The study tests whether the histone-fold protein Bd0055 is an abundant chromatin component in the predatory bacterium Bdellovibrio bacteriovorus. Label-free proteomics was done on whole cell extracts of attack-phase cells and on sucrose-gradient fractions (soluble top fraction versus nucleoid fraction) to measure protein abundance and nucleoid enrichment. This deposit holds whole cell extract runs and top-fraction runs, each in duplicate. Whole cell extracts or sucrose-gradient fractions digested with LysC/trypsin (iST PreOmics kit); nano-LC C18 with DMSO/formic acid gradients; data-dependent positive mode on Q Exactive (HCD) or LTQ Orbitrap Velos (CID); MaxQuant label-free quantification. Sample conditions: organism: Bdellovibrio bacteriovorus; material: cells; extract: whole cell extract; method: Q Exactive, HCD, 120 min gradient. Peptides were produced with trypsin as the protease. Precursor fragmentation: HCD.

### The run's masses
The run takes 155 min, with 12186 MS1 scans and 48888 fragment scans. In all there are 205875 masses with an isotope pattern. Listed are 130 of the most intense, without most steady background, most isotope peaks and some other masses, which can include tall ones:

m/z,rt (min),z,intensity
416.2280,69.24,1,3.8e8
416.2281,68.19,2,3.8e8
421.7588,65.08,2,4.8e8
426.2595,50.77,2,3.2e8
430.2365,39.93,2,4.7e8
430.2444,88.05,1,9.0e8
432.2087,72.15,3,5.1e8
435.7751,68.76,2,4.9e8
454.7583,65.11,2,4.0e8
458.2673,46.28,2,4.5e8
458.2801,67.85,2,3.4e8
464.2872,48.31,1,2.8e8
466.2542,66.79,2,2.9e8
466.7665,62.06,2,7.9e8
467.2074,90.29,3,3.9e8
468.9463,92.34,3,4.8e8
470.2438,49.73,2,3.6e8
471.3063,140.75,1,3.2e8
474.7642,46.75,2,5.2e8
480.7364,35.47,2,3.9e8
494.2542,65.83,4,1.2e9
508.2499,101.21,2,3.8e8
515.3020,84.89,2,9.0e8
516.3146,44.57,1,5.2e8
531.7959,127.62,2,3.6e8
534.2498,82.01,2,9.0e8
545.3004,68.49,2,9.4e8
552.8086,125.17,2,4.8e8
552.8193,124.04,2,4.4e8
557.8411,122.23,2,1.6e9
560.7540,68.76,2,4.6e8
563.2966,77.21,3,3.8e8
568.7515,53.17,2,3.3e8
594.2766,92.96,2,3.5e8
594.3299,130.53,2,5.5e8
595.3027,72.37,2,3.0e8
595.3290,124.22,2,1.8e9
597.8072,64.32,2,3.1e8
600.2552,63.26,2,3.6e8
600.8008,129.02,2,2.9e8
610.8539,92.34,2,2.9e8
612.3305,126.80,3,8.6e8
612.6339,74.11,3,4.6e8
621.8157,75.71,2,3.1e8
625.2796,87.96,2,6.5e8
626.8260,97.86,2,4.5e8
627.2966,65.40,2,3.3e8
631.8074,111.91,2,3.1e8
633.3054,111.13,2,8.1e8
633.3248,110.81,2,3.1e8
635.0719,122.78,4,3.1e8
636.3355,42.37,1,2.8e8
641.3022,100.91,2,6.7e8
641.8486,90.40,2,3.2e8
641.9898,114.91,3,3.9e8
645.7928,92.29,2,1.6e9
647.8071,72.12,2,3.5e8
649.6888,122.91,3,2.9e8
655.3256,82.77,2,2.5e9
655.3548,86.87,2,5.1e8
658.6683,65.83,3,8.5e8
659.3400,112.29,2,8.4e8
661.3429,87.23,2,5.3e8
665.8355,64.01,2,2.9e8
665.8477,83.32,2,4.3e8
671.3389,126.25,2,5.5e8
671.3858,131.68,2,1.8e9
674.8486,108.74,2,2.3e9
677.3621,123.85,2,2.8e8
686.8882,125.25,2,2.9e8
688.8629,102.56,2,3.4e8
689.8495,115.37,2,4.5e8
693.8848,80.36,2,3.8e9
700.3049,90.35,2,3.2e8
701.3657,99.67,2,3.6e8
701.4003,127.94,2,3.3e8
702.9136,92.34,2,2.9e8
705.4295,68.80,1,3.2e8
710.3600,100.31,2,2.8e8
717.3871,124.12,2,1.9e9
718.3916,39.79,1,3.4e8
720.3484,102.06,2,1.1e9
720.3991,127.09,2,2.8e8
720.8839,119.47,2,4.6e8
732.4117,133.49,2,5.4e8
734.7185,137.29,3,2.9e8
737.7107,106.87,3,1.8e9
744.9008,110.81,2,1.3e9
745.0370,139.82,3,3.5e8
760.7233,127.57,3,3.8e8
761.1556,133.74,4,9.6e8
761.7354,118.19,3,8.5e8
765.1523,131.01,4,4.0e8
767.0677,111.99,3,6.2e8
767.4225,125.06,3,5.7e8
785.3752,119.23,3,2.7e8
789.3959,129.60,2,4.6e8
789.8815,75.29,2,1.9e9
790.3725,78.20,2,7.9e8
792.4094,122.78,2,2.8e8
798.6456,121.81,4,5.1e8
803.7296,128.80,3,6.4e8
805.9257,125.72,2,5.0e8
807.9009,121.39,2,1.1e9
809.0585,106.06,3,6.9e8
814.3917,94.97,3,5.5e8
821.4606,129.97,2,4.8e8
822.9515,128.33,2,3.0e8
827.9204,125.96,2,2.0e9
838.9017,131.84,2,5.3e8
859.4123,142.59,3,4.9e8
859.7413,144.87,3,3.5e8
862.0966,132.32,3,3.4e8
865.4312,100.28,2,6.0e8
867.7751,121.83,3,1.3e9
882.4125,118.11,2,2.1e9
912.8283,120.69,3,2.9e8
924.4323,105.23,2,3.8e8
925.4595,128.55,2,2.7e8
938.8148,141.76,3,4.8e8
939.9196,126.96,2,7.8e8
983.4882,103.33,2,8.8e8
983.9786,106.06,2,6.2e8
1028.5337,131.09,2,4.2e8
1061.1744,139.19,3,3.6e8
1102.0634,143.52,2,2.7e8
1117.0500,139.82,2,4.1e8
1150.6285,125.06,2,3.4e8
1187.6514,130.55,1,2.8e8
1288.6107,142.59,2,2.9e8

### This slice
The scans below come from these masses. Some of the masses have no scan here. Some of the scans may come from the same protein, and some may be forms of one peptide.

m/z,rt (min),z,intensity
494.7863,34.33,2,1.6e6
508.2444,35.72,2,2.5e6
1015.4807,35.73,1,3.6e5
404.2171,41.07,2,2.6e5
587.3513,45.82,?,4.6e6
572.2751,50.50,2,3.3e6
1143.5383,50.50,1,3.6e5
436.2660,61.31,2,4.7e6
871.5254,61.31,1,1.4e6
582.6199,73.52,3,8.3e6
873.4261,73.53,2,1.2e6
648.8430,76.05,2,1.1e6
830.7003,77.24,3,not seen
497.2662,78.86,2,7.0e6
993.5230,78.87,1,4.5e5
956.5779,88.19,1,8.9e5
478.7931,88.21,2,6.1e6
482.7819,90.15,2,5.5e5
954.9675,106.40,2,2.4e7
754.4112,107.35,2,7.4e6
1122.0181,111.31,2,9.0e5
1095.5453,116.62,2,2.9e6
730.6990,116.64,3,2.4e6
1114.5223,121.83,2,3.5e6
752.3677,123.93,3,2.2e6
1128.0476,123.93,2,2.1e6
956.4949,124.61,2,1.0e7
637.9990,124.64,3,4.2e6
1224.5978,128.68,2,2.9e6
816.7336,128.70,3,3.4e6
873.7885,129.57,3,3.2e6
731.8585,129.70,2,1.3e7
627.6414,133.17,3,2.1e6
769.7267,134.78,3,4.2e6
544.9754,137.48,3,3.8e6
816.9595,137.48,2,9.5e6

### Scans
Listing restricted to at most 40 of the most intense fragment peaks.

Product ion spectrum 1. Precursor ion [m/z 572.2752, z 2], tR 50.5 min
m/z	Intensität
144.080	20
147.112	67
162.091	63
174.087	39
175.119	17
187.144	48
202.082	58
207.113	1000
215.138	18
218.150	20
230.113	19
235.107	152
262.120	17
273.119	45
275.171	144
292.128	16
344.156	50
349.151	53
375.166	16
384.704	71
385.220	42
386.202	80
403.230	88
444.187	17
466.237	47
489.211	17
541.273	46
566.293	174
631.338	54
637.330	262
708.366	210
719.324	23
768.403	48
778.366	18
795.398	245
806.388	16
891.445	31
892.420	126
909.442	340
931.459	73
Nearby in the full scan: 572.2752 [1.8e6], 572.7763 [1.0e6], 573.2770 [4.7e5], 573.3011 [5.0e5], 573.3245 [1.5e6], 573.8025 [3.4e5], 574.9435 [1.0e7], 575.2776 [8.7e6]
Fragment assignments: 147.11 = y1, 218.15 = y2, 275.17 = y3, 403.23 = y4, 566.29 = y5, 637.33 = y6, 708.37 = y7, 795.40 = y8, 909.44 = y9, 235.11 = b2, 349.15 = b3, 385.22 = y4-H2O, 386.20 = y4-NH3, 778.37 = y8-NH3, 892.42 = y9-NH3, 489.21 = b5-H2O, 207.11 = a2, 174.09 = int. NS-CO, 202.08 = int. NS, 230.11 = int. SAA, 262.12 = int. FN, 273.12 = int. NSA, 292.13 = int. YQ, 344.16 = int. NSAA
Possible identities:
* SFNSAAYQGAK | 0.99
Source protein: ABC-type transport system substrate-binding protein (rbsB, Q6MQM0)

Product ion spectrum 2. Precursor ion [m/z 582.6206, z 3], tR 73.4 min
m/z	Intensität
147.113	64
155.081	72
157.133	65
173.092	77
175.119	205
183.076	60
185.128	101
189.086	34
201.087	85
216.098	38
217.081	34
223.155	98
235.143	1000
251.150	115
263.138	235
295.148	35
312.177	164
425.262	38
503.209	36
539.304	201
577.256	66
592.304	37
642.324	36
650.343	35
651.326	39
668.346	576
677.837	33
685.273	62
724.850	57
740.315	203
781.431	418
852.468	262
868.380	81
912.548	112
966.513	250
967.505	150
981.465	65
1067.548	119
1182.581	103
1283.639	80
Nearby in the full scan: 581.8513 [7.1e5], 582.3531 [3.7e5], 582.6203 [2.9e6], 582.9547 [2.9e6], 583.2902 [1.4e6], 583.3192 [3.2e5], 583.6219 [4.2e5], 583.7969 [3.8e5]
Fragment assignments: 175.12 = y1, 312.18 = y2, 425.26 = y3, 539.30 = y4, 668.35 = y5, 781.43 = y6, 852.47 = y7, 966.51 = y8, 1067.55 = y9, 1182.58 = y10, 1283.64 = y11, 642.32 = y11++, 677.84 = y12++, 263.14 = b2, 295.15 = y2-NH3, 650.34 = y5-H2O, 651.33 = y5-NH3, 235.14 = a2, 155.08 = int. AT-H2O, 157.13 = int. AI-CO, 173.09 = int. AT, 183.08 = int. EA-H2O, 185.13 = int. AI, 189.09 = int. TD-CO, 201.09 = int. EA, 216.10 = int. TN, 217.08 = int. TD, 223.16 = int. LH-CO, 251.15 = int. LH
Possible identities:
* YVEATDTNAIENLHR | 0.99
Source protein: ABC-type transport system substrate-binding protein (rbsB, Q6MQM0)

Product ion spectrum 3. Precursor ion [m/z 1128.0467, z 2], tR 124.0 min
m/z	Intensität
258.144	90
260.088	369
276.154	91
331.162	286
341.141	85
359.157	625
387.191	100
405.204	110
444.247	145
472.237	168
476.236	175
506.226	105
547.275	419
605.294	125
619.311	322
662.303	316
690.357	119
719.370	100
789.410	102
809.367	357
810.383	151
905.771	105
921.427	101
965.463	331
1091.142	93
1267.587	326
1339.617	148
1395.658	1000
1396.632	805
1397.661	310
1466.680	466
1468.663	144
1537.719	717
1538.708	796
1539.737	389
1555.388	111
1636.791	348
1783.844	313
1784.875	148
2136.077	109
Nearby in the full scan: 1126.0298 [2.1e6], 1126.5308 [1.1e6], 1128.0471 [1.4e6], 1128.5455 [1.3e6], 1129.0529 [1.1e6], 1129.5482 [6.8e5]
Fragment assignments: 276.15 = y2, 405.20 = y3, 476.24 = y4, 547.28 = y5, 662.30 = y6, 809.37 = y7, 965.46 = y9, 1267.59 = y12, 1395.66 = y14, 1466.68 = y15, 1537.72 = y16, 1636.79 = y17, 1783.84 = y18, 260.09 = b3, 359.16 = b4, 472.24 = b5, 619.31 = b6, 789.41 = b8, 258.14 = y2-H2O, 387.19 = y3-H2O, 810.38 = y17-NH3++, 341.14 = b4-H2O, 331.16 = a4, 444.25 = a5
Possible identities:
* GSDVIFVAAGASNTGVFDAAEEK | 0.99
Source protein: ABC-type transport system substrate-binding protein (rbsB, Q6MQM0)

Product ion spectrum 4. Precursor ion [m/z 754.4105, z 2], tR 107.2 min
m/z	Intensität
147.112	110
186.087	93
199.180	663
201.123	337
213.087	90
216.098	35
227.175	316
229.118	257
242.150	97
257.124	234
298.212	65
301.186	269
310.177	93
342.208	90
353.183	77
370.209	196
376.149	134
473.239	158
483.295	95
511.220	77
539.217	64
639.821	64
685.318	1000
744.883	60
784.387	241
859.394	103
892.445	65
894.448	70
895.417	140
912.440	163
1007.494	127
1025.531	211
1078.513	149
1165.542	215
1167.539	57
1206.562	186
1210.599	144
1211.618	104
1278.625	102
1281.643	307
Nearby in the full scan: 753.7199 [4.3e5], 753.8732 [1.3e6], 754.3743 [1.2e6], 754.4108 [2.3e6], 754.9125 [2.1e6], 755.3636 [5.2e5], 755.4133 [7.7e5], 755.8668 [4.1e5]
Fragment assignments: 147.11 = y1, 310.18 = y2, 473.24 = y3, 685.32 = y5, 784.39 = y6, 912.44 = y7, 1025.53 = y8, 1210.60 = y10, 1281.64 = y11, 227.18 = b2, 298.21 = b3, 483.30 = b5, 895.42 = y7-NH3, 199.18 = a2, 186.09 = int. GQ, 213.09 = int. PD, 242.15 = int. QI, 257.12 = int. AGQ, 370.21 = int. QIQ, 376.15 = int. PDY, 539.22 = int. PDYY
Possible identities:
* IIAGQIQVPDYYK | 0.99
Source protein: ABC-type transport system substrate-binding protein (rbsB, Q6MQM0)

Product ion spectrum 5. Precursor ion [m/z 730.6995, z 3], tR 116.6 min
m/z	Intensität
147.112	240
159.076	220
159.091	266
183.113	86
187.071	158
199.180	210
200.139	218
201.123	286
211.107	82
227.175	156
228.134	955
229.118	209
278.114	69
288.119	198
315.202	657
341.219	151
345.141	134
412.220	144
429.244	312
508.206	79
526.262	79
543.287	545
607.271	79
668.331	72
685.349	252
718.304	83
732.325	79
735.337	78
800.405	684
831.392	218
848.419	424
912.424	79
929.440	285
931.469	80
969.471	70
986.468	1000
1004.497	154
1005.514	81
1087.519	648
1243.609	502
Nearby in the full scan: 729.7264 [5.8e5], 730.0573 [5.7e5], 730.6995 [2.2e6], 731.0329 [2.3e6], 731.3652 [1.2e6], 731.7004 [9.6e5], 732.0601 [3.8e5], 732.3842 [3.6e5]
Fragment assignments: 147.11 = y1, 315.20 = y3, 429.24 = y4, 543.29 = y5, 800.41 = y7, 929.44 = y8, 986.47 = y9, 1087.52 = y10, 1243.61 = y12, 228.13 = b2, 341.22 = b3, 685.35 = b6, 848.42 = b7, 1004.50 = b9, 201.12 = y2-NH3, 412.22 = y4-NH3, 526.26 = y5-NH3, 912.42 = y8-NH3, 211.11 = b2-NH3, 668.33 = b6-NH3, 831.39 = b7-NH3, 200.14 = a2, 159.08 = int. TG, 187.07 = int. GE, 278.11 = int. NY, 288.12 = int. TGE, 345.14 = int. TEN, 508.21 = int. TENY, 159.09 = imm. W
Possible identities:
* INITENYVGVTGEAWNNPAK | 0.99
Source protein: ABC-type transport system substrate-binding protein (rbsB, Q6MQM0)

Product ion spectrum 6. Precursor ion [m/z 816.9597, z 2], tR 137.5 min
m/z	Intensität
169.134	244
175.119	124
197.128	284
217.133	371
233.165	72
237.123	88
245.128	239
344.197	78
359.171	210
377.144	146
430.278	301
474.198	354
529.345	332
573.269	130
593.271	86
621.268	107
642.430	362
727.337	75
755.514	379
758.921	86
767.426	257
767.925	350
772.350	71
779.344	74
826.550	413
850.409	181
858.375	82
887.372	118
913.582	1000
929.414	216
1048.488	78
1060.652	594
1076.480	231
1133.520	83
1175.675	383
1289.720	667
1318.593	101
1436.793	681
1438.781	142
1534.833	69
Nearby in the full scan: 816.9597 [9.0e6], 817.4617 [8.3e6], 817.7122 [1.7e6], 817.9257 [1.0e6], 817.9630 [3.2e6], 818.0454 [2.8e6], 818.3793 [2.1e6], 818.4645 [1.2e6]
Fragment assignments: 175.12 = y1, 430.28 = y4, 529.35 = y5, 642.43 = y6, 755.51 = y7, 826.55 = y8, 913.58 = y9, 1060.65 = y10, 1175.68 = y11, 1289.72 = y12, 1436.79 = y13, 767.43 = y14++, 197.13 = b2, 344.20 = b3, 573.27 = b5, 169.13 = a2, 217.13 = int. PF-CO, 245.13 = int. PF, 359.17 = int. PFN, 377.14 = int. FND, 474.20 = int. PFND, 621.27 = int. PFNDF, 767.93 = y14++ M+1
Possible identities:
* VPFNDFSALIVGVVR | 0.99
Source protein: DUF1585 domain-containing protein (Bd2532, Q6MK78)
Further peaks fit a co-eluting peptide: RPGDTAEMAFLEFVDYDFEAK, charge 3, m/z 817.71; its peaks: 727.34 = b7, 772.35 = y6, 858.38 = b8, 929.41 = b9, 1076.48 = b10, 1133.52 = y9

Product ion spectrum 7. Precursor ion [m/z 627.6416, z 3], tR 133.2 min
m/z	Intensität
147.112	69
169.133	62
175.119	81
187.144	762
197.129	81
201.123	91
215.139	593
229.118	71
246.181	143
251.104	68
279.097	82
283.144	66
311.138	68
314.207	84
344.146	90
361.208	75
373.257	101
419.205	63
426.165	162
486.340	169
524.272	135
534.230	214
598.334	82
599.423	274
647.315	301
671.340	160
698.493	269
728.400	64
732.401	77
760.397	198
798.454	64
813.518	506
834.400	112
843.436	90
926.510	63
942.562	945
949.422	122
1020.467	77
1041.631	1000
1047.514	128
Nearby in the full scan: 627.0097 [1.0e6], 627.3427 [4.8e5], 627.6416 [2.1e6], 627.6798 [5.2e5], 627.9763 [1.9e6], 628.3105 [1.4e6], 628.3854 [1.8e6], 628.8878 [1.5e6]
Fragment assignments: 147.11 = y1, 246.18 = y2, 361.21 = y3, 524.27 = y4, 671.34 = y5, 834.40 = y6, 949.42 = y7, 1020.47 = y8, 419.21 = b3, 534.23 = b4, 647.32 = b5, 760.40 = b6, 1047.51 = b9, 843.44 = b7-H2O, 732.40 = a6, 426.17 = int. DYF
Possible identities:
* DFRDILTADYFYDVK | 0.99
Source protein: DUF1585 domain-containing protein (Bd2532, Q6MK78)
Further peaks fit a co-eluting peptide: TLVEDVLLVVR, charge 2, m/z 628.38; its peaks: 175.12 = y1, 215.14 = b2, 314.21 = b3, 373.26 = y3, 486.34 = y4, 599.42 = y5, 698.49 = y6, 813.52 = y7, 942.56 = y8, 1041.63 = y9

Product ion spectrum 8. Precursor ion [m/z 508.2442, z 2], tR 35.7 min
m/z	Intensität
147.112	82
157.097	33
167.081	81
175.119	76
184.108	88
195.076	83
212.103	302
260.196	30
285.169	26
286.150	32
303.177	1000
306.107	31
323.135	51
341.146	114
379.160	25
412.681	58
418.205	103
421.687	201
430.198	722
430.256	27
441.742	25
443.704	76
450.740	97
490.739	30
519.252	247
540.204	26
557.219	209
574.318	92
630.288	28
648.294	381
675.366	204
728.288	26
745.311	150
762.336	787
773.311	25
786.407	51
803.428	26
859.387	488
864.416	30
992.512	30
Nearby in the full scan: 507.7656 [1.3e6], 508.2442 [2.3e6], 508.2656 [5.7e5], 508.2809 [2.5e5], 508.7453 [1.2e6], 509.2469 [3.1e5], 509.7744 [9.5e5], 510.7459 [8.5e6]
Fragment assignments: 175.12 = y1, 303.18 = y2, 418.21 = y3, 519.25 = y4, 648.29 = y5, 762.34 = y6, 859.39 = y7, 430.20 = y7++, 157.10 = b2, 285.17 = y2-H2O, 286.15 = y2-NH3, 630.29 = y5-H2O, 745.31 = y6-NH3, 421.69 = y7-NH3++, 184.11 = int. PN-CO, 212.10 = int. PN, 323.14 = int. PNE-H2O, 341.15 = int. PNE, 557.22 = int. PNETD
Possible identities:
* GVPNETDQR | 0.99
Source protein: DUF1585 domain-containing protein (Bd2532, Q6MK78)

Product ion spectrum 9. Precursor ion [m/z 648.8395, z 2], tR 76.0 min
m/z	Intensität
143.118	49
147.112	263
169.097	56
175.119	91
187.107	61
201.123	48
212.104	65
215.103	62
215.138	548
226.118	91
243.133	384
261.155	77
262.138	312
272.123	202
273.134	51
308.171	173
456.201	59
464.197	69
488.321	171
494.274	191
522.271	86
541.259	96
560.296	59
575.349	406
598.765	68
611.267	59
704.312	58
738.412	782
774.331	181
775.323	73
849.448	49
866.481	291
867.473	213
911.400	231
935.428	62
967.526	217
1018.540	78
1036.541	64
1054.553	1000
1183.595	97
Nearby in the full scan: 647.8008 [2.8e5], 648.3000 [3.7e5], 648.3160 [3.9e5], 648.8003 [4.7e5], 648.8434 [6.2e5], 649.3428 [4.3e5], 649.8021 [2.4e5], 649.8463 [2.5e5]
Fragment assignments: 175.12 = y1, 488.32 = y4, 575.35 = y5, 738.41 = y6, 866.48 = y7, 967.53 = y8, 1054.55 = y9, 1183.60 = y10, 243.13 = b2, 849.45 = y7-NH3, 1036.54 = y9-H2O, 541.26 = b5-H2O, 704.31 = b6-H2O, 215.14 = a2
Possible identities:
* LESTQYSTLVR | 0.90
Source protein: DUF1585 domain-containing protein (Bd2532, Q6MK78)

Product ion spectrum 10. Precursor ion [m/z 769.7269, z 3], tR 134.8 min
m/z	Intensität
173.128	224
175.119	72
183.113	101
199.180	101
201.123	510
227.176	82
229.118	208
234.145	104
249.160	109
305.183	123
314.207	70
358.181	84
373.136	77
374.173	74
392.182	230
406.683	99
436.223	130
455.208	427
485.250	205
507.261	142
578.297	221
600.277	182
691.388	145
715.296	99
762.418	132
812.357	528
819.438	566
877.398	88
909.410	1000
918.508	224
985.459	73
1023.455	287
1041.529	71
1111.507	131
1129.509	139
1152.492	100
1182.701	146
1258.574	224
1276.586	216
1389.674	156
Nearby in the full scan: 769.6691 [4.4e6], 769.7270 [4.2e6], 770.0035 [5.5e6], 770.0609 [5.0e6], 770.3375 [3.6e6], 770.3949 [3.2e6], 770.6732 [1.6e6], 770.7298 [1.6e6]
Fragment assignments: 234.15 = y2, 305.18 = y3, 436.22 = y4, 507.26 = y5, 578.30 = y6, 691.39 = y7, 762.42 = y8, 819.44 = y9, 918.51 = y10, 201.12 = b2, 314.21 = b3, 985.46 = b8, 1129.51 = b10, 1276.59 = b11, 1389.67 = b12, 183.11 = b2-H2O, 1111.51 = b10-H2O, 1258.57 = b11-H2O, 173.13 = a2, 199.18 = int. LL-CO, 227.18 = int. LL
Possible identities:
* SLLFEEHEGSFLVGALAAMASK | 0.99
Source protein: ABC-type transport system substrate-binding protein (rbsB, Q6MQM0)
Further peaks fit a co-eluting peptide: EVYIDAADFMENPPDDYFR, charge 3, m/z 769.67; its peaks: 175.12 = y1, 229.12 = b2, 392.18 = b3, 485.25 = y3, 600.28 = y4, 812.36 = y6, 877.40 = b8, 909.41 = y7, 1023.46 = y8, 1152.49 = y9

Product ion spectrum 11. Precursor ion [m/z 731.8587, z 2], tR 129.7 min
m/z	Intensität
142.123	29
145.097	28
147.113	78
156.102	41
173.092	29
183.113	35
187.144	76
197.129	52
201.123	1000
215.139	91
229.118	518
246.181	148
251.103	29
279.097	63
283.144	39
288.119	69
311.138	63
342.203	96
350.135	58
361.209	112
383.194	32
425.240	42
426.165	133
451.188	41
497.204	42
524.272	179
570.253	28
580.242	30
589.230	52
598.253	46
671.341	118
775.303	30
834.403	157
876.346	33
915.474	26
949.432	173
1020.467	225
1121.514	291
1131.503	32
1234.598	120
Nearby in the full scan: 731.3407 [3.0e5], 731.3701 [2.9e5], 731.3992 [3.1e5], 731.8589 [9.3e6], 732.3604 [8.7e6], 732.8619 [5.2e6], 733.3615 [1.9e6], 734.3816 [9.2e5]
Against scan 7, this peptide measures about 418.20 Da lighter. Recurring here: scan 7's y1, y2, y3, y4, y5, y6, y7 and y8. Moved by the same mass: scan 7's b5 to 229.12 (b2 here), b6 to 342.20 (b3 here).
Fragment assignments: 147.11 = y1, 246.18 = y2, 361.21 = y3, 524.27 = y4, 671.34 = y5, 834.40 = y6, 949.43 = y7, 1020.47 = y8, 1121.51 = y9, 1234.60 = y10, 229.12 = b2, 342.20 = b3, 425.24 = b4-H2O, 201.12 = a2, 145.10 = int. TA-CO, 173.09 = int. TA, 187.14 = int. LT-CO, 197.13 = int. LT-H2O, 215.14 = int. LT, 251.10 = int. DY-CO, 279.10 = int. DY, 283.14 = int. YF-CO, 288.12 = int. TAD, 311.14 = int. YF, 350.14 = int. ADY, 426.17 = int. DYF, 497.20 = int. ADYF, 589.23 = int. DYFY
Possible identities:
* DILTADYFYDVK | 0.99
Source protein: DUF1585 domain-containing protein (Bd2532, Q6MK78)

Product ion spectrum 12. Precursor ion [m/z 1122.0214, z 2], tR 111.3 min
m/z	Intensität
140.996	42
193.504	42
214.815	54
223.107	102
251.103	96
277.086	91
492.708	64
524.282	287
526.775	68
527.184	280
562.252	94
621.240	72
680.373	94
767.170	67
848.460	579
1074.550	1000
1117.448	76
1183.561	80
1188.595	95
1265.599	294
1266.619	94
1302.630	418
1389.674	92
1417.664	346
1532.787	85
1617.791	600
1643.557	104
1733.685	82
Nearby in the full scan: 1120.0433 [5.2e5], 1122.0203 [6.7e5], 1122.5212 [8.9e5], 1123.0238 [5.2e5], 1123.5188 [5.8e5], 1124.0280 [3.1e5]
Fragment assignments: 524.28 = y4, 680.37 = y6, 848.46 = y8, 1074.55 = y10, 1188.60 = y11, 1302.63 = y12, 1417.66 = y13, 1617.79 = y15, 251.10 = b2, 527.18 = b4, 562.25 = b5-CH4SO, 223.11 = a2, 277.09 = int. EM[Oxidation]
Possible identities:
* SYEM[Oxidation]VSLDNNPEPAGVFTTR | 0.99
Source protein: DUF1585 domain-containing protein (Bd2532, Q6MK78)

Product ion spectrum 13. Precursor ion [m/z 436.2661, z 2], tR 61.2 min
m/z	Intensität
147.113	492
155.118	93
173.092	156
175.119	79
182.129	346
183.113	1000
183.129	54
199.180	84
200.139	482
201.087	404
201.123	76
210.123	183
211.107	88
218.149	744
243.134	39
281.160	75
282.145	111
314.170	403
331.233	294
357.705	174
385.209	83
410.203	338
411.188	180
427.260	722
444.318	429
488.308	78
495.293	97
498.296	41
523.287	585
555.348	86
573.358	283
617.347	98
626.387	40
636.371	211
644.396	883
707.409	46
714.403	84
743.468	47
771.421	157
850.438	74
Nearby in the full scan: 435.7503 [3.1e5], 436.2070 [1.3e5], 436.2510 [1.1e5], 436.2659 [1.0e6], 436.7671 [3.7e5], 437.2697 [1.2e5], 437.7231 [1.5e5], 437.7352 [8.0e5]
Fragment assignments: 147.11 = y1, 218.15 = y2, 331.23 = y3, 444.32 = y4, 573.36 = y5, 644.40 = y6, 743.47 = y7, 201.12 = y2-NH3, 555.35 = y5-H2O, 626.39 = y6-H2O, 210.12 = b2-H2O, 211.11 = b2-NH3, 281.16 = b3-H2O, 282.15 = b3-NH3, 410.20 = b4-H2O, 411.19 = b4-NH3, 523.29 = b5-H2O, 636.37 = b6-H2O, 707.41 = b7-H2O, 200.14 = a2, 427.26 = precursor-H2O++, 173.09 = int. AE-CO, 201.09 = int. AE, 243.13 = int. EL, 314.17 = int. AEL
Possible identities:
* QVAELIAK | 0.99
Source protein: DUF1585 domain-containing protein (Bd2532, Q6MK78)
Further peaks fit a co-eluting peptide: VGPEVLEK, charge 2, m/z 435.75; its peaks: 488.31 = y4, 617.35 = y5, 714.40 = y6, 771.42 = y7

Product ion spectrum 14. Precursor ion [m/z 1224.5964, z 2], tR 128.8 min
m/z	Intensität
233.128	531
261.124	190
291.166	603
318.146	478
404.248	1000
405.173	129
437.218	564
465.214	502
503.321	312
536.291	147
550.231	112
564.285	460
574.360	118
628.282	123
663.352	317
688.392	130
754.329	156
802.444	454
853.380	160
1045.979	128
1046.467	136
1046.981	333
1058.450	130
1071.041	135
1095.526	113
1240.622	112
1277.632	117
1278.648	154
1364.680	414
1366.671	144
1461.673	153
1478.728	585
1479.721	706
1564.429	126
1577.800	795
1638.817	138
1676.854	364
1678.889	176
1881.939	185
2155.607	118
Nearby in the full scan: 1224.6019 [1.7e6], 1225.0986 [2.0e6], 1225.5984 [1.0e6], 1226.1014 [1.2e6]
Fragment assignments: 291.17 = y3, 404.25 = y4, 503.32 = y5, 574.36 = y6, 688.39 = y7, 802.44 = y8, 1277.63 = y12, 1364.68 = y13, 1478.73 = y14, 1577.80 = y15, 1676.85 = y16, 1071.04 = y20++, 405.17 = b4, 1461.67 = y14-NH3, 550.23 = b5-H2O, 754.33 = b7-H2O, 853.38 = b8-H2O, 233.13 = int. YP-CO, 261.12 = int. YP, 318.15 = int. PYG, 465.21 = int. PYGF, 564.29 = int. PYGFV, 663.35 = int. PYGFVV, 1479.72 = y14 M+1
Possible identities:
* GSYPYGFVVNSDNFVNNAVLGSK | 0.99
Source protein: DUF1585 domain-containing protein (Bd2532, Q6MK78)

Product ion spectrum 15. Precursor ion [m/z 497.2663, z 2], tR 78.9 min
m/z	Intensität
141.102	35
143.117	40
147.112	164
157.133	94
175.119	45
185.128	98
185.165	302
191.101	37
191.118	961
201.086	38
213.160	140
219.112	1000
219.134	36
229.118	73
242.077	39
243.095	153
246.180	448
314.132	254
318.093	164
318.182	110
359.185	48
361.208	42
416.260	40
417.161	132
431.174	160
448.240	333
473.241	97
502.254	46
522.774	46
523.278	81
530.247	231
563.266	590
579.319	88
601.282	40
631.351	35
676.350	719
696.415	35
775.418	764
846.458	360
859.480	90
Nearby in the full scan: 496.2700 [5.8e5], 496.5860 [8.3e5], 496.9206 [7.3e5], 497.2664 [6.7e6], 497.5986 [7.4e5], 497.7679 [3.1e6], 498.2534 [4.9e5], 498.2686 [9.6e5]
Fragment assignments: 147.11 = y1, 246.18 = y2, 361.21 = y3, 448.24 = y4, 563.27 = y5, 676.35 = y6, 775.42 = y7, 846.46 = y8, 219.11 = b2, 318.18 = b3, 191.12 = a2, 185.17 = int. VI-CO, 213.16 = int. VI, 229.12 = int. ID, 318.09 = int. DSD, 417.16 = int. DSDV, 431.17 = int. IDSD
Possible identities:
* FAVIDSDVK | 0.99
Source protein: ABC-type transport system substrate-binding protein (rbsB, Q6MQM0)

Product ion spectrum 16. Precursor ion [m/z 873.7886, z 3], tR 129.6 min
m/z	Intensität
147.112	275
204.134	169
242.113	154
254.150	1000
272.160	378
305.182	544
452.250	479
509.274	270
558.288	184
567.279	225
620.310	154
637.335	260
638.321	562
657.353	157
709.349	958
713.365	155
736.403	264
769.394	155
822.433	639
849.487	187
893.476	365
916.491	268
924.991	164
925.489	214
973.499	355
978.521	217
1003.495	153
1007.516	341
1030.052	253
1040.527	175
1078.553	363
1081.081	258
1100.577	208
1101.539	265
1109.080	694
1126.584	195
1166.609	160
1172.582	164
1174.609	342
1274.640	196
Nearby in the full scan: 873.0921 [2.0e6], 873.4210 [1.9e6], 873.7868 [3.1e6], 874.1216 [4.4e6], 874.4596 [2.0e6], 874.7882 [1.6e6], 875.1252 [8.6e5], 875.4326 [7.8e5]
Fragment assignments: 147.11 = y1, 305.18 = y3, 452.25 = y4, 567.28 = y5, 638.32 = y6, 709.35 = y7, 822.43 = y8, 893.48 = y9, 1007.52 = y10, 1078.55 = y11, 973.50 = y19++, 1030.05 = y20++, 1109.08 = y22++, 1174.61 = y23++, 272.16 = b3, 1003.50 = b10, 1274.64 = b12, 620.31 = y6-H2O, 1100.58 = y22-NH3++, 254.15 = b3-H2O, 713.37 = b14-NH3++
Possible identities:
* GTLMGTLDTIRDPAVANAIAADFSAK | 0.99
Source protein: DUF1585 domain-containing protein (Bd2532, Q6MK78)

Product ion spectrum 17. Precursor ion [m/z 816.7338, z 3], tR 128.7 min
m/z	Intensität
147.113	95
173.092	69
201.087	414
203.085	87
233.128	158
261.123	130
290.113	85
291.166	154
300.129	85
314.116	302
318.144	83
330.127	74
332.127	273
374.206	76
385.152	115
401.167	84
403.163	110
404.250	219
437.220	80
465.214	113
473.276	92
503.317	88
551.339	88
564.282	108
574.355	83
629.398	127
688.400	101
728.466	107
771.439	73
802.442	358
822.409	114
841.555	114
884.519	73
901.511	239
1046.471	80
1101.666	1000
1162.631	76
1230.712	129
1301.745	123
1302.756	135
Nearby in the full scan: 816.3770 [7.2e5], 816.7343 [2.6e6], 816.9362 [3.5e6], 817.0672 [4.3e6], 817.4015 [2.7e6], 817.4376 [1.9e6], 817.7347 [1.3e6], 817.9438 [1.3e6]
The same neutral mass as scan 14, in a different charge state and at about the same time. Recurring here: that scan's y3, y4, y5, y6, y7 and y8.
Fragment assignments: 147.11 = y1, 291.17 = y3, 404.25 = y4, 503.32 = y5, 574.36 = y6, 688.40 = y7, 802.44 = y8, 901.51 = y9, 1162.63 = y11, 290.11 = b3-H2O, 300.13 = int. NNA, 318.14 = int. PYG, 465.21 = int. PYGF, 564.28 = int. PYGFV
Possible identities:
* GSYPYGFVVNSDNFVNNAVLGSK | 0.90
Source protein: DUF1585 domain-containing protein (Bd2532, Q6MK78)

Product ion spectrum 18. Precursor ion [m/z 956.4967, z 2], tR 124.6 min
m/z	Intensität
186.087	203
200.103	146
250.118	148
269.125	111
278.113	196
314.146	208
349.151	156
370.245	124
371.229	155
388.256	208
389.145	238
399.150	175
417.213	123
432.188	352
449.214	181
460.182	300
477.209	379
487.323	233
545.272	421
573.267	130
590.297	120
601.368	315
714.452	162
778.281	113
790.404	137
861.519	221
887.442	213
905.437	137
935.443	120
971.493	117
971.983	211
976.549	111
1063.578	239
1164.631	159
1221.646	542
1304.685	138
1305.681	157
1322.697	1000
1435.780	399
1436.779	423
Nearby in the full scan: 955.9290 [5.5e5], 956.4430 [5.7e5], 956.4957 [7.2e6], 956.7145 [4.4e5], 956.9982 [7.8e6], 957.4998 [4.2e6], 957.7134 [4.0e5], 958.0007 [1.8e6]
Fragment assignments: 388.26 = y3, 487.32 = y4, 601.37 = y5, 714.45 = y6, 861.52 = y7, 976.55 = y8, 1063.58 = y9, 1164.63 = y10, 1221.65 = y11, 1322.70 = y12, 1435.78 = y13, 200.10 = b3, 314.15 = b4, 477.21 = b5, 590.30 = b6, 370.25 = y3-H2O, 371.23 = y3-NH3, 1304.69 = y12-H2O, 460.18 = b5-NH3, 573.27 = b6-NH3, 449.21 = a5, 186.09 = int. AN, 250.12 = int. NY-CO, 278.11 = int. NY, 349.15 = int. ANY, 1305.68 = y12-H2O M+1, 1436.78 = y13 M+1
Possible identities:
* GAANYITGTSDFLNVQIK | 0.99
Source protein: DUF1585 domain-containing protein (Bd2532, Q6MK78)

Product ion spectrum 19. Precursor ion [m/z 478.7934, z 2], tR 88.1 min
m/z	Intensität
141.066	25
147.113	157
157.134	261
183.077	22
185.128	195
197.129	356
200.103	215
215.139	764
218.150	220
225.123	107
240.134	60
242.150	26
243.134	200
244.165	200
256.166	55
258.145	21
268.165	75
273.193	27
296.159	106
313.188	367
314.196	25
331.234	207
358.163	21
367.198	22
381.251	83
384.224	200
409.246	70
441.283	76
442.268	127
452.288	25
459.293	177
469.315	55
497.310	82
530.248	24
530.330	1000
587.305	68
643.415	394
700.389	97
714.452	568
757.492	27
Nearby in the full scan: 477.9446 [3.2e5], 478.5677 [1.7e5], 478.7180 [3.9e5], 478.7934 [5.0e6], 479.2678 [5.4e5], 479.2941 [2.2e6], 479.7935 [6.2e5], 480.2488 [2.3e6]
Fragment assignments: 147.11 = y1, 218.15 = y2, 331.23 = y3, 459.29 = y4, 530.33 = y5, 643.42 = y6, 714.45 = y7, 243.13 = b2, 441.28 = y4-H2O, 442.27 = y4-NH3, 225.12 = b2-H2O, 296.16 = b3-H2O, 409.25 = b4-H2O, 215.14 = a2, 157.13 = int. LA-CO, 185.13 = int. LA, 200.10 = int. AQ, 242.15 = int. QI, 256.17 = int. ALA, 313.19 = int. LAQ, 384.22 = int. ALAQ
Possible identities:
* ELALAQIAK | 0.99
Source protein: ABC-type transport system substrate-binding protein (rbsB, Q6MQM0)

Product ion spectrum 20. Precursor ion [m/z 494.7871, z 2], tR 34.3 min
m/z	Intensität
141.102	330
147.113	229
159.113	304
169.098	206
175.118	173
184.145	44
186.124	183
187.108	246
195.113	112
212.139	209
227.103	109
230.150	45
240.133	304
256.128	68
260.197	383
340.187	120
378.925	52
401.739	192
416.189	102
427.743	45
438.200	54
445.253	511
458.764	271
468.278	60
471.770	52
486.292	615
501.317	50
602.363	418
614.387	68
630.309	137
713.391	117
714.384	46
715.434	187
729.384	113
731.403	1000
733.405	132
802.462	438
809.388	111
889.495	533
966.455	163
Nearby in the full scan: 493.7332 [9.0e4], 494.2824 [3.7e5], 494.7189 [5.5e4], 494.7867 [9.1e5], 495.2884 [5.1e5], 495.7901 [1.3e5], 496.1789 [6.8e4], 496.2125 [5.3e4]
Fragment assignments: 147.11 = y1, 260.20 = y2, 486.29 = y4, 614.39 = y5, 715.43 = y6, 802.46 = y7, 401.74 = y7++, 889.50 = y8, 445.25 = y8++, 187.11 = b2, 729.38 = b7, 468.28 = y4-H2O, 169.10 = b2-H2O, 256.13 = b3-H2O, 159.11 = a2, 212.14 = int. TK-H2O, 227.10 = int. PE, 230.15 = int. TK, 340.19 = int. PEL
Possible identities:
* VSSTKPELK | 0.99
Source protein: DUF1585 domain-containing protein (Bd2532, Q6MK78)

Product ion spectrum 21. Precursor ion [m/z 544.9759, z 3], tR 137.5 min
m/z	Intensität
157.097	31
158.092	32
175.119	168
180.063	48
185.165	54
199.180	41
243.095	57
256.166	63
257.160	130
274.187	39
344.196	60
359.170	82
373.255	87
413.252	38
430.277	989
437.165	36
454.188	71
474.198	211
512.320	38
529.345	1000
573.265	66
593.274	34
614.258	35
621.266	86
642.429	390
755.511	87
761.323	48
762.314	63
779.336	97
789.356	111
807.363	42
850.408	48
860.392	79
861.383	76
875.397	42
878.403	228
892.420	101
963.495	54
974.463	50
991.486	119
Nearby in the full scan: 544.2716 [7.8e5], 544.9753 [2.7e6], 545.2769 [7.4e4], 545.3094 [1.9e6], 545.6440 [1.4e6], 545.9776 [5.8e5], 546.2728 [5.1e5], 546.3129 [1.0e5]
Same neutral mass as scan 6, in a different charge state and at about the same time. The peaks in common include that scan's b3, b5, y1, y4, y5, y6 and y7.
Fragment assignments: 175.12 = y1, 274.19 = y2, 373.26 = y3, 430.28 = y4, 529.35 = y5, 642.43 = y6, 755.51 = y7, 344.20 = b3, 573.27 = b5, 807.36 = b7, 878.40 = b8, 991.49 = b9, 158.09 = y1-NH3, 257.16 = y2-NH3, 413.25 = y4-NH3, 512.32 = y5-NH3, 789.36 = b7-H2O, 860.39 = b8-H2O, 861.38 = b8-NH3, 974.46 = b9-NH3, 850.41 = a8, 963.50 = a9, 157.10 = int. VG, 256.17 = int. VGV, 359.17 = int. PFN, 474.20 = int. PFND, 621.27 = int. PFNDF
Possible identities:
* VPFNDFSALIVGVVR | 0.99
Source protein: DUF1585 domain-containing protein (Bd2532, Q6MK78)

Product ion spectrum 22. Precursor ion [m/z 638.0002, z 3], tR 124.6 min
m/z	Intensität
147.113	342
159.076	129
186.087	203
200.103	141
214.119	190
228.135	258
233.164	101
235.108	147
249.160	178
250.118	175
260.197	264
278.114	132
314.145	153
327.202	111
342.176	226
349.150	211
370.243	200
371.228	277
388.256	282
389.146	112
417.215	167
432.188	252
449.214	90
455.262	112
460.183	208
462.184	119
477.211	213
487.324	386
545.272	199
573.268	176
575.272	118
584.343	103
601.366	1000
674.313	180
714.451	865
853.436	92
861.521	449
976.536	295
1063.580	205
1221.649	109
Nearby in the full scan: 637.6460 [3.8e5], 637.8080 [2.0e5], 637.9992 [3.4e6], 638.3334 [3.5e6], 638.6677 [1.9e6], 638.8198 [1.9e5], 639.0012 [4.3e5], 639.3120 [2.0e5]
The same neutral mass as scan 18, in a different charge state and at about the same time. The peaks in common include scan 18's b5, y3, y4, y5, y6, y7, y9 and y11.
Fragment assignments: 147.11 = y1, 260.20 = y2, 388.26 = y3, 487.32 = y4, 601.37 = y5, 714.45 = y6, 861.52 = y7, 1063.58 = y9, 1221.65 = y11, 200.10 = b3, 314.15 = b4, 477.21 = b5, 370.24 = y3-H2O, 371.23 = y3-NH3, 584.34 = y5-NH3, 460.18 = b5-NH3, 573.27 = b6-NH3, 674.31 = b7-NH3, 449.21 = a5, 159.08 = int. TG, 186.09 = int. AN, 214.12 = int. NV, 228.14 = int. LN, 250.12 = int. NY-CO, 278.11 = int. NY, 327.20 = int. LNV, 342.18 = int. NVQ, 349.15 = int. ANY, 455.26 = int. LNVQ
Possible identities:
* GAANYITGTSDFLNVQIK | 0.99
Source protein: DUF1585 domain-containing protein (Bd2532, Q6MK78)

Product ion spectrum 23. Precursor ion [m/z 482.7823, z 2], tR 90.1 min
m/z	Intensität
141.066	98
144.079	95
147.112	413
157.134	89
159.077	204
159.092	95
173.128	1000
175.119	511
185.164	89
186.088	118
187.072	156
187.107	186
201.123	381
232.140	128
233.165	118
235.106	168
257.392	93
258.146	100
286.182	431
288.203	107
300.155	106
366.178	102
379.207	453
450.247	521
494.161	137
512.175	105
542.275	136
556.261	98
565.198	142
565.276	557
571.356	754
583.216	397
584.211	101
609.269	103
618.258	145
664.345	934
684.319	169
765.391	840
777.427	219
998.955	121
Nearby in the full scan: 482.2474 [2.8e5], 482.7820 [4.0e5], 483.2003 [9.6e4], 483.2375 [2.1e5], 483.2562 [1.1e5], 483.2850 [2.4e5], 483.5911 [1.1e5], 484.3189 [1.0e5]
Fragment assignments: no assignments
Possible identities: unassigned

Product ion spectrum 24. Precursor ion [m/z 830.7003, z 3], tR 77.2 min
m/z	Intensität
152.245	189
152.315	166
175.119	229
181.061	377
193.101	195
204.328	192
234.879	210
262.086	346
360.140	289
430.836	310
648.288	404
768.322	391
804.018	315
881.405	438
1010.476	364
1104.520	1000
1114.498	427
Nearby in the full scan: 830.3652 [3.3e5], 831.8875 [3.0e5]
Fragment assignments: 175.12 = y1, 648.29 = y5, 1104.52 = y10, 881.41 = y15++, 1114.50 = y19++, 262.09 = b2
Possible identities:
* NM[Oxidation]YTTTC[Carbamidomethyl]VNHFGTANITDQER via the M+1 peak | 0.90
Source protein: DUF1585 domain-containing protein (Bd2532, Q6MK78)

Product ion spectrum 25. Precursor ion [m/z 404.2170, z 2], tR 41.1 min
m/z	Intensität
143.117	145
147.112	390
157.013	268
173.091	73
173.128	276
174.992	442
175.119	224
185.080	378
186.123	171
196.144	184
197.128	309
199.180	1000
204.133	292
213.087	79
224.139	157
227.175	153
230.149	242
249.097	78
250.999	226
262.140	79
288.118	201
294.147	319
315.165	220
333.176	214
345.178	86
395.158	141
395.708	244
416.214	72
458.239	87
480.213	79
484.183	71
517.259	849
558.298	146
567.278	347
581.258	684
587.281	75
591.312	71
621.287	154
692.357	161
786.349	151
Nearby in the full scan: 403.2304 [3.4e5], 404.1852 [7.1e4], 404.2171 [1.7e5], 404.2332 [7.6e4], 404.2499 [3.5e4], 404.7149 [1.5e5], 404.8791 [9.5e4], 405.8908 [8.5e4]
Fragment assignments: 147.11 = y1, 294.15 = y2, 480.21 = y4, 581.26 = y5, 227.18 = b2, 230.15 = y2-CH4SO, 345.18 = y3-CH4SO, 416.21 = y4-CH4SO, 517.26 = y5-CH4SO, 199.18 = a2, 288.12 = int. TAD
Possible identities:
* LITADM[Oxidation]K | 0.98
Source protein: ABC-type transport system substrate-binding protein (rbsB, Q6MQM0)

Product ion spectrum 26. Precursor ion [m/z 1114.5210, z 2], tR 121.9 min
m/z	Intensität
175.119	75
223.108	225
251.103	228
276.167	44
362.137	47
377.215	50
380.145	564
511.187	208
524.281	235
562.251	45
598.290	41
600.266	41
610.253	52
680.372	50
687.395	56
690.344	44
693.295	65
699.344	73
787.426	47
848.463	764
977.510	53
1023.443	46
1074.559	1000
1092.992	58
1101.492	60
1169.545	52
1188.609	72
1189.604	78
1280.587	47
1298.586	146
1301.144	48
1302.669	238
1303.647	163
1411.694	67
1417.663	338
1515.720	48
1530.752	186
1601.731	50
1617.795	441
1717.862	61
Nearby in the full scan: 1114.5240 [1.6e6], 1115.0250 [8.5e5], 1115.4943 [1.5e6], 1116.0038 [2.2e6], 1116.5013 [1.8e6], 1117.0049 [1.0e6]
Fragment assignments: 175.12 = y1, 276.17 = y2, 377.22 = y3, 524.28 = y4, 680.37 = y6, 848.46 = y8, 977.51 = y9, 1074.56 = y10, 1188.61 = y11, 1417.66 = y13, 1530.75 = y14, 1617.80 = y15, 251.10 = b2, 380.15 = b3, 511.19 = b4, 610.25 = b5, 362.14 = b3-H2O, 223.11 = a2, 1189.60 = y11 M+1
Possible identities:
* SYEMVSLDNNPEPAGVFTTR via the M+1 peak | 0.99
Source protein: DUF1585 domain-containing protein (Bd2532, Q6MK78)

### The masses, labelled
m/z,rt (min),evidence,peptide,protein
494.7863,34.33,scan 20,VSSTKPELK,DUF1585 domain-containing protein (Q6MK78)
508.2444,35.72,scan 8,GVPNETDQR,DUF1585 domain-containing protein (Q6MK78)
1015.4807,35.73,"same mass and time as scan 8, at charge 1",GVPNETDQR,DUF1585 domain-containing protein (Q6MK78)
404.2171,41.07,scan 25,LITADM[Oxidation]K,rbsB
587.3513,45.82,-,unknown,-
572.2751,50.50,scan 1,SFNSAAYQGAK,rbsB
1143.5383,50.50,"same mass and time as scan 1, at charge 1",SFNSAAYQGAK,rbsB
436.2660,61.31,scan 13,QVAELIAK,DUF1585 domain-containing protein (Q6MK78)
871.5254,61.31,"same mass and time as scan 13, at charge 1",QVAELIAK,DUF1585 domain-containing protein (Q6MK78)
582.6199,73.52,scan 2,YVEATDTNAIENLHR,rbsB
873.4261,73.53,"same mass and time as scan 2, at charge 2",YVEATDTNAIENLHR,rbsB
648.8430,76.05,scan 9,LESTQYSTLVR,DUF1585 domain-containing protein (Q6MK78)
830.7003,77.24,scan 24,NM[Oxidation]YTTTC[Carbamidomethyl]VNHFGTANITDQER via the M+1 peak,DUF1585 domain-containing protein (Q6MK78)
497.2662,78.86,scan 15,FAVIDSDVK,rbsB
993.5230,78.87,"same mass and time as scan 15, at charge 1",FAVIDSDVK,rbsB
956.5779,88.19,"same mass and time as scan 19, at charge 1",ELALAQIAK,rbsB
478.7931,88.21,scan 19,ELALAQIAK,rbsB
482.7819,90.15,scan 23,unknown,-
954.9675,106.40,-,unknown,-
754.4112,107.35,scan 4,IIAGQIQVPDYYK,rbsB
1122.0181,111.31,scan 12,SYEM[Oxidation]VSLDNNPEPAGVFTTR,DUF1585 domain-containing protein (Q6MK78)
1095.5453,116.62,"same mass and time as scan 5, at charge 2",INITENYVGVTGEAWNNPAK,rbsB
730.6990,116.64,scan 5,INITENYVGVTGEAWNNPAK,rbsB
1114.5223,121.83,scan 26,SYEMVSLDNNPEPAGVFTTR via the M+1 peak,DUF1585 domain-containing protein (Q6MK78)
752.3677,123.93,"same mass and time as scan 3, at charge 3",GSDVIFVAAGASNTGVFDAAEEK,rbsB
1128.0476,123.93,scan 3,GSDVIFVAAGASNTGVFDAAEEK,rbsB
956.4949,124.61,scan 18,GAANYITGTSDFLNVQIK,DUF1585 domain-containing protein (Q6MK78)
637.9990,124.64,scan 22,GAANYITGTSDFLNVQIK,DUF1585 domain-containing protein (Q6MK78)
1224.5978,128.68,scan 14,GSYPYGFVVNSDNFVNNAVLGSK,DUF1585 domain-containing protein (Q6MK78)
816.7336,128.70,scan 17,GSYPYGFVVNSDNFVNNAVLGSK,DUF1585 domain-containing protein (Q6MK78)
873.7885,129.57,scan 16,GTLMGTLDTIRDPAVANAIAADFSAK,DUF1585 domain-containing protein (Q6MK78)
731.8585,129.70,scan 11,DILTADYFYDVK,DUF1585 domain-containing protein (Q6MK78)
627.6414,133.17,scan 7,DFRDILTADYFYDVK,DUF1585 domain-containing protein (Q6MK78)
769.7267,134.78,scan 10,SLLFEEHEGSFLVGALAAMASK,rbsB
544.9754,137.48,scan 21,VPFNDFSALIVGVVR,DUF1585 domain-containing protein (Q6MK78)
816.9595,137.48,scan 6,VPFNDFSALIVGVVR,DUF1585 domain-containing protein (Q6MK78)

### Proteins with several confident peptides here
- Scans 1, 2, 3, 4, 5, 10, 15, 19 and 25: 9 peptides of ABC-type transport system substrate-binding protein (rbsB, Q6MQM0). These scans cover residues 51-61, 73-87, 120-128, 134-155, 188-207, 210-241, 309-315 and 325-337 of its 339 residues.
- Scans 6, 7, 8, 9, 11, 12, 13, 14, 16, 17, 18, 20, 21, 22, 24 and 26: 12 peptides of DUF1585 domain-containing protein (Bd2532, Q6MK78). These scans cover residues 43-59, 64-81, 96-110, 114-137, 183-202, 358-383, 402-422, 506-528 and 575-585 of its 616 residues.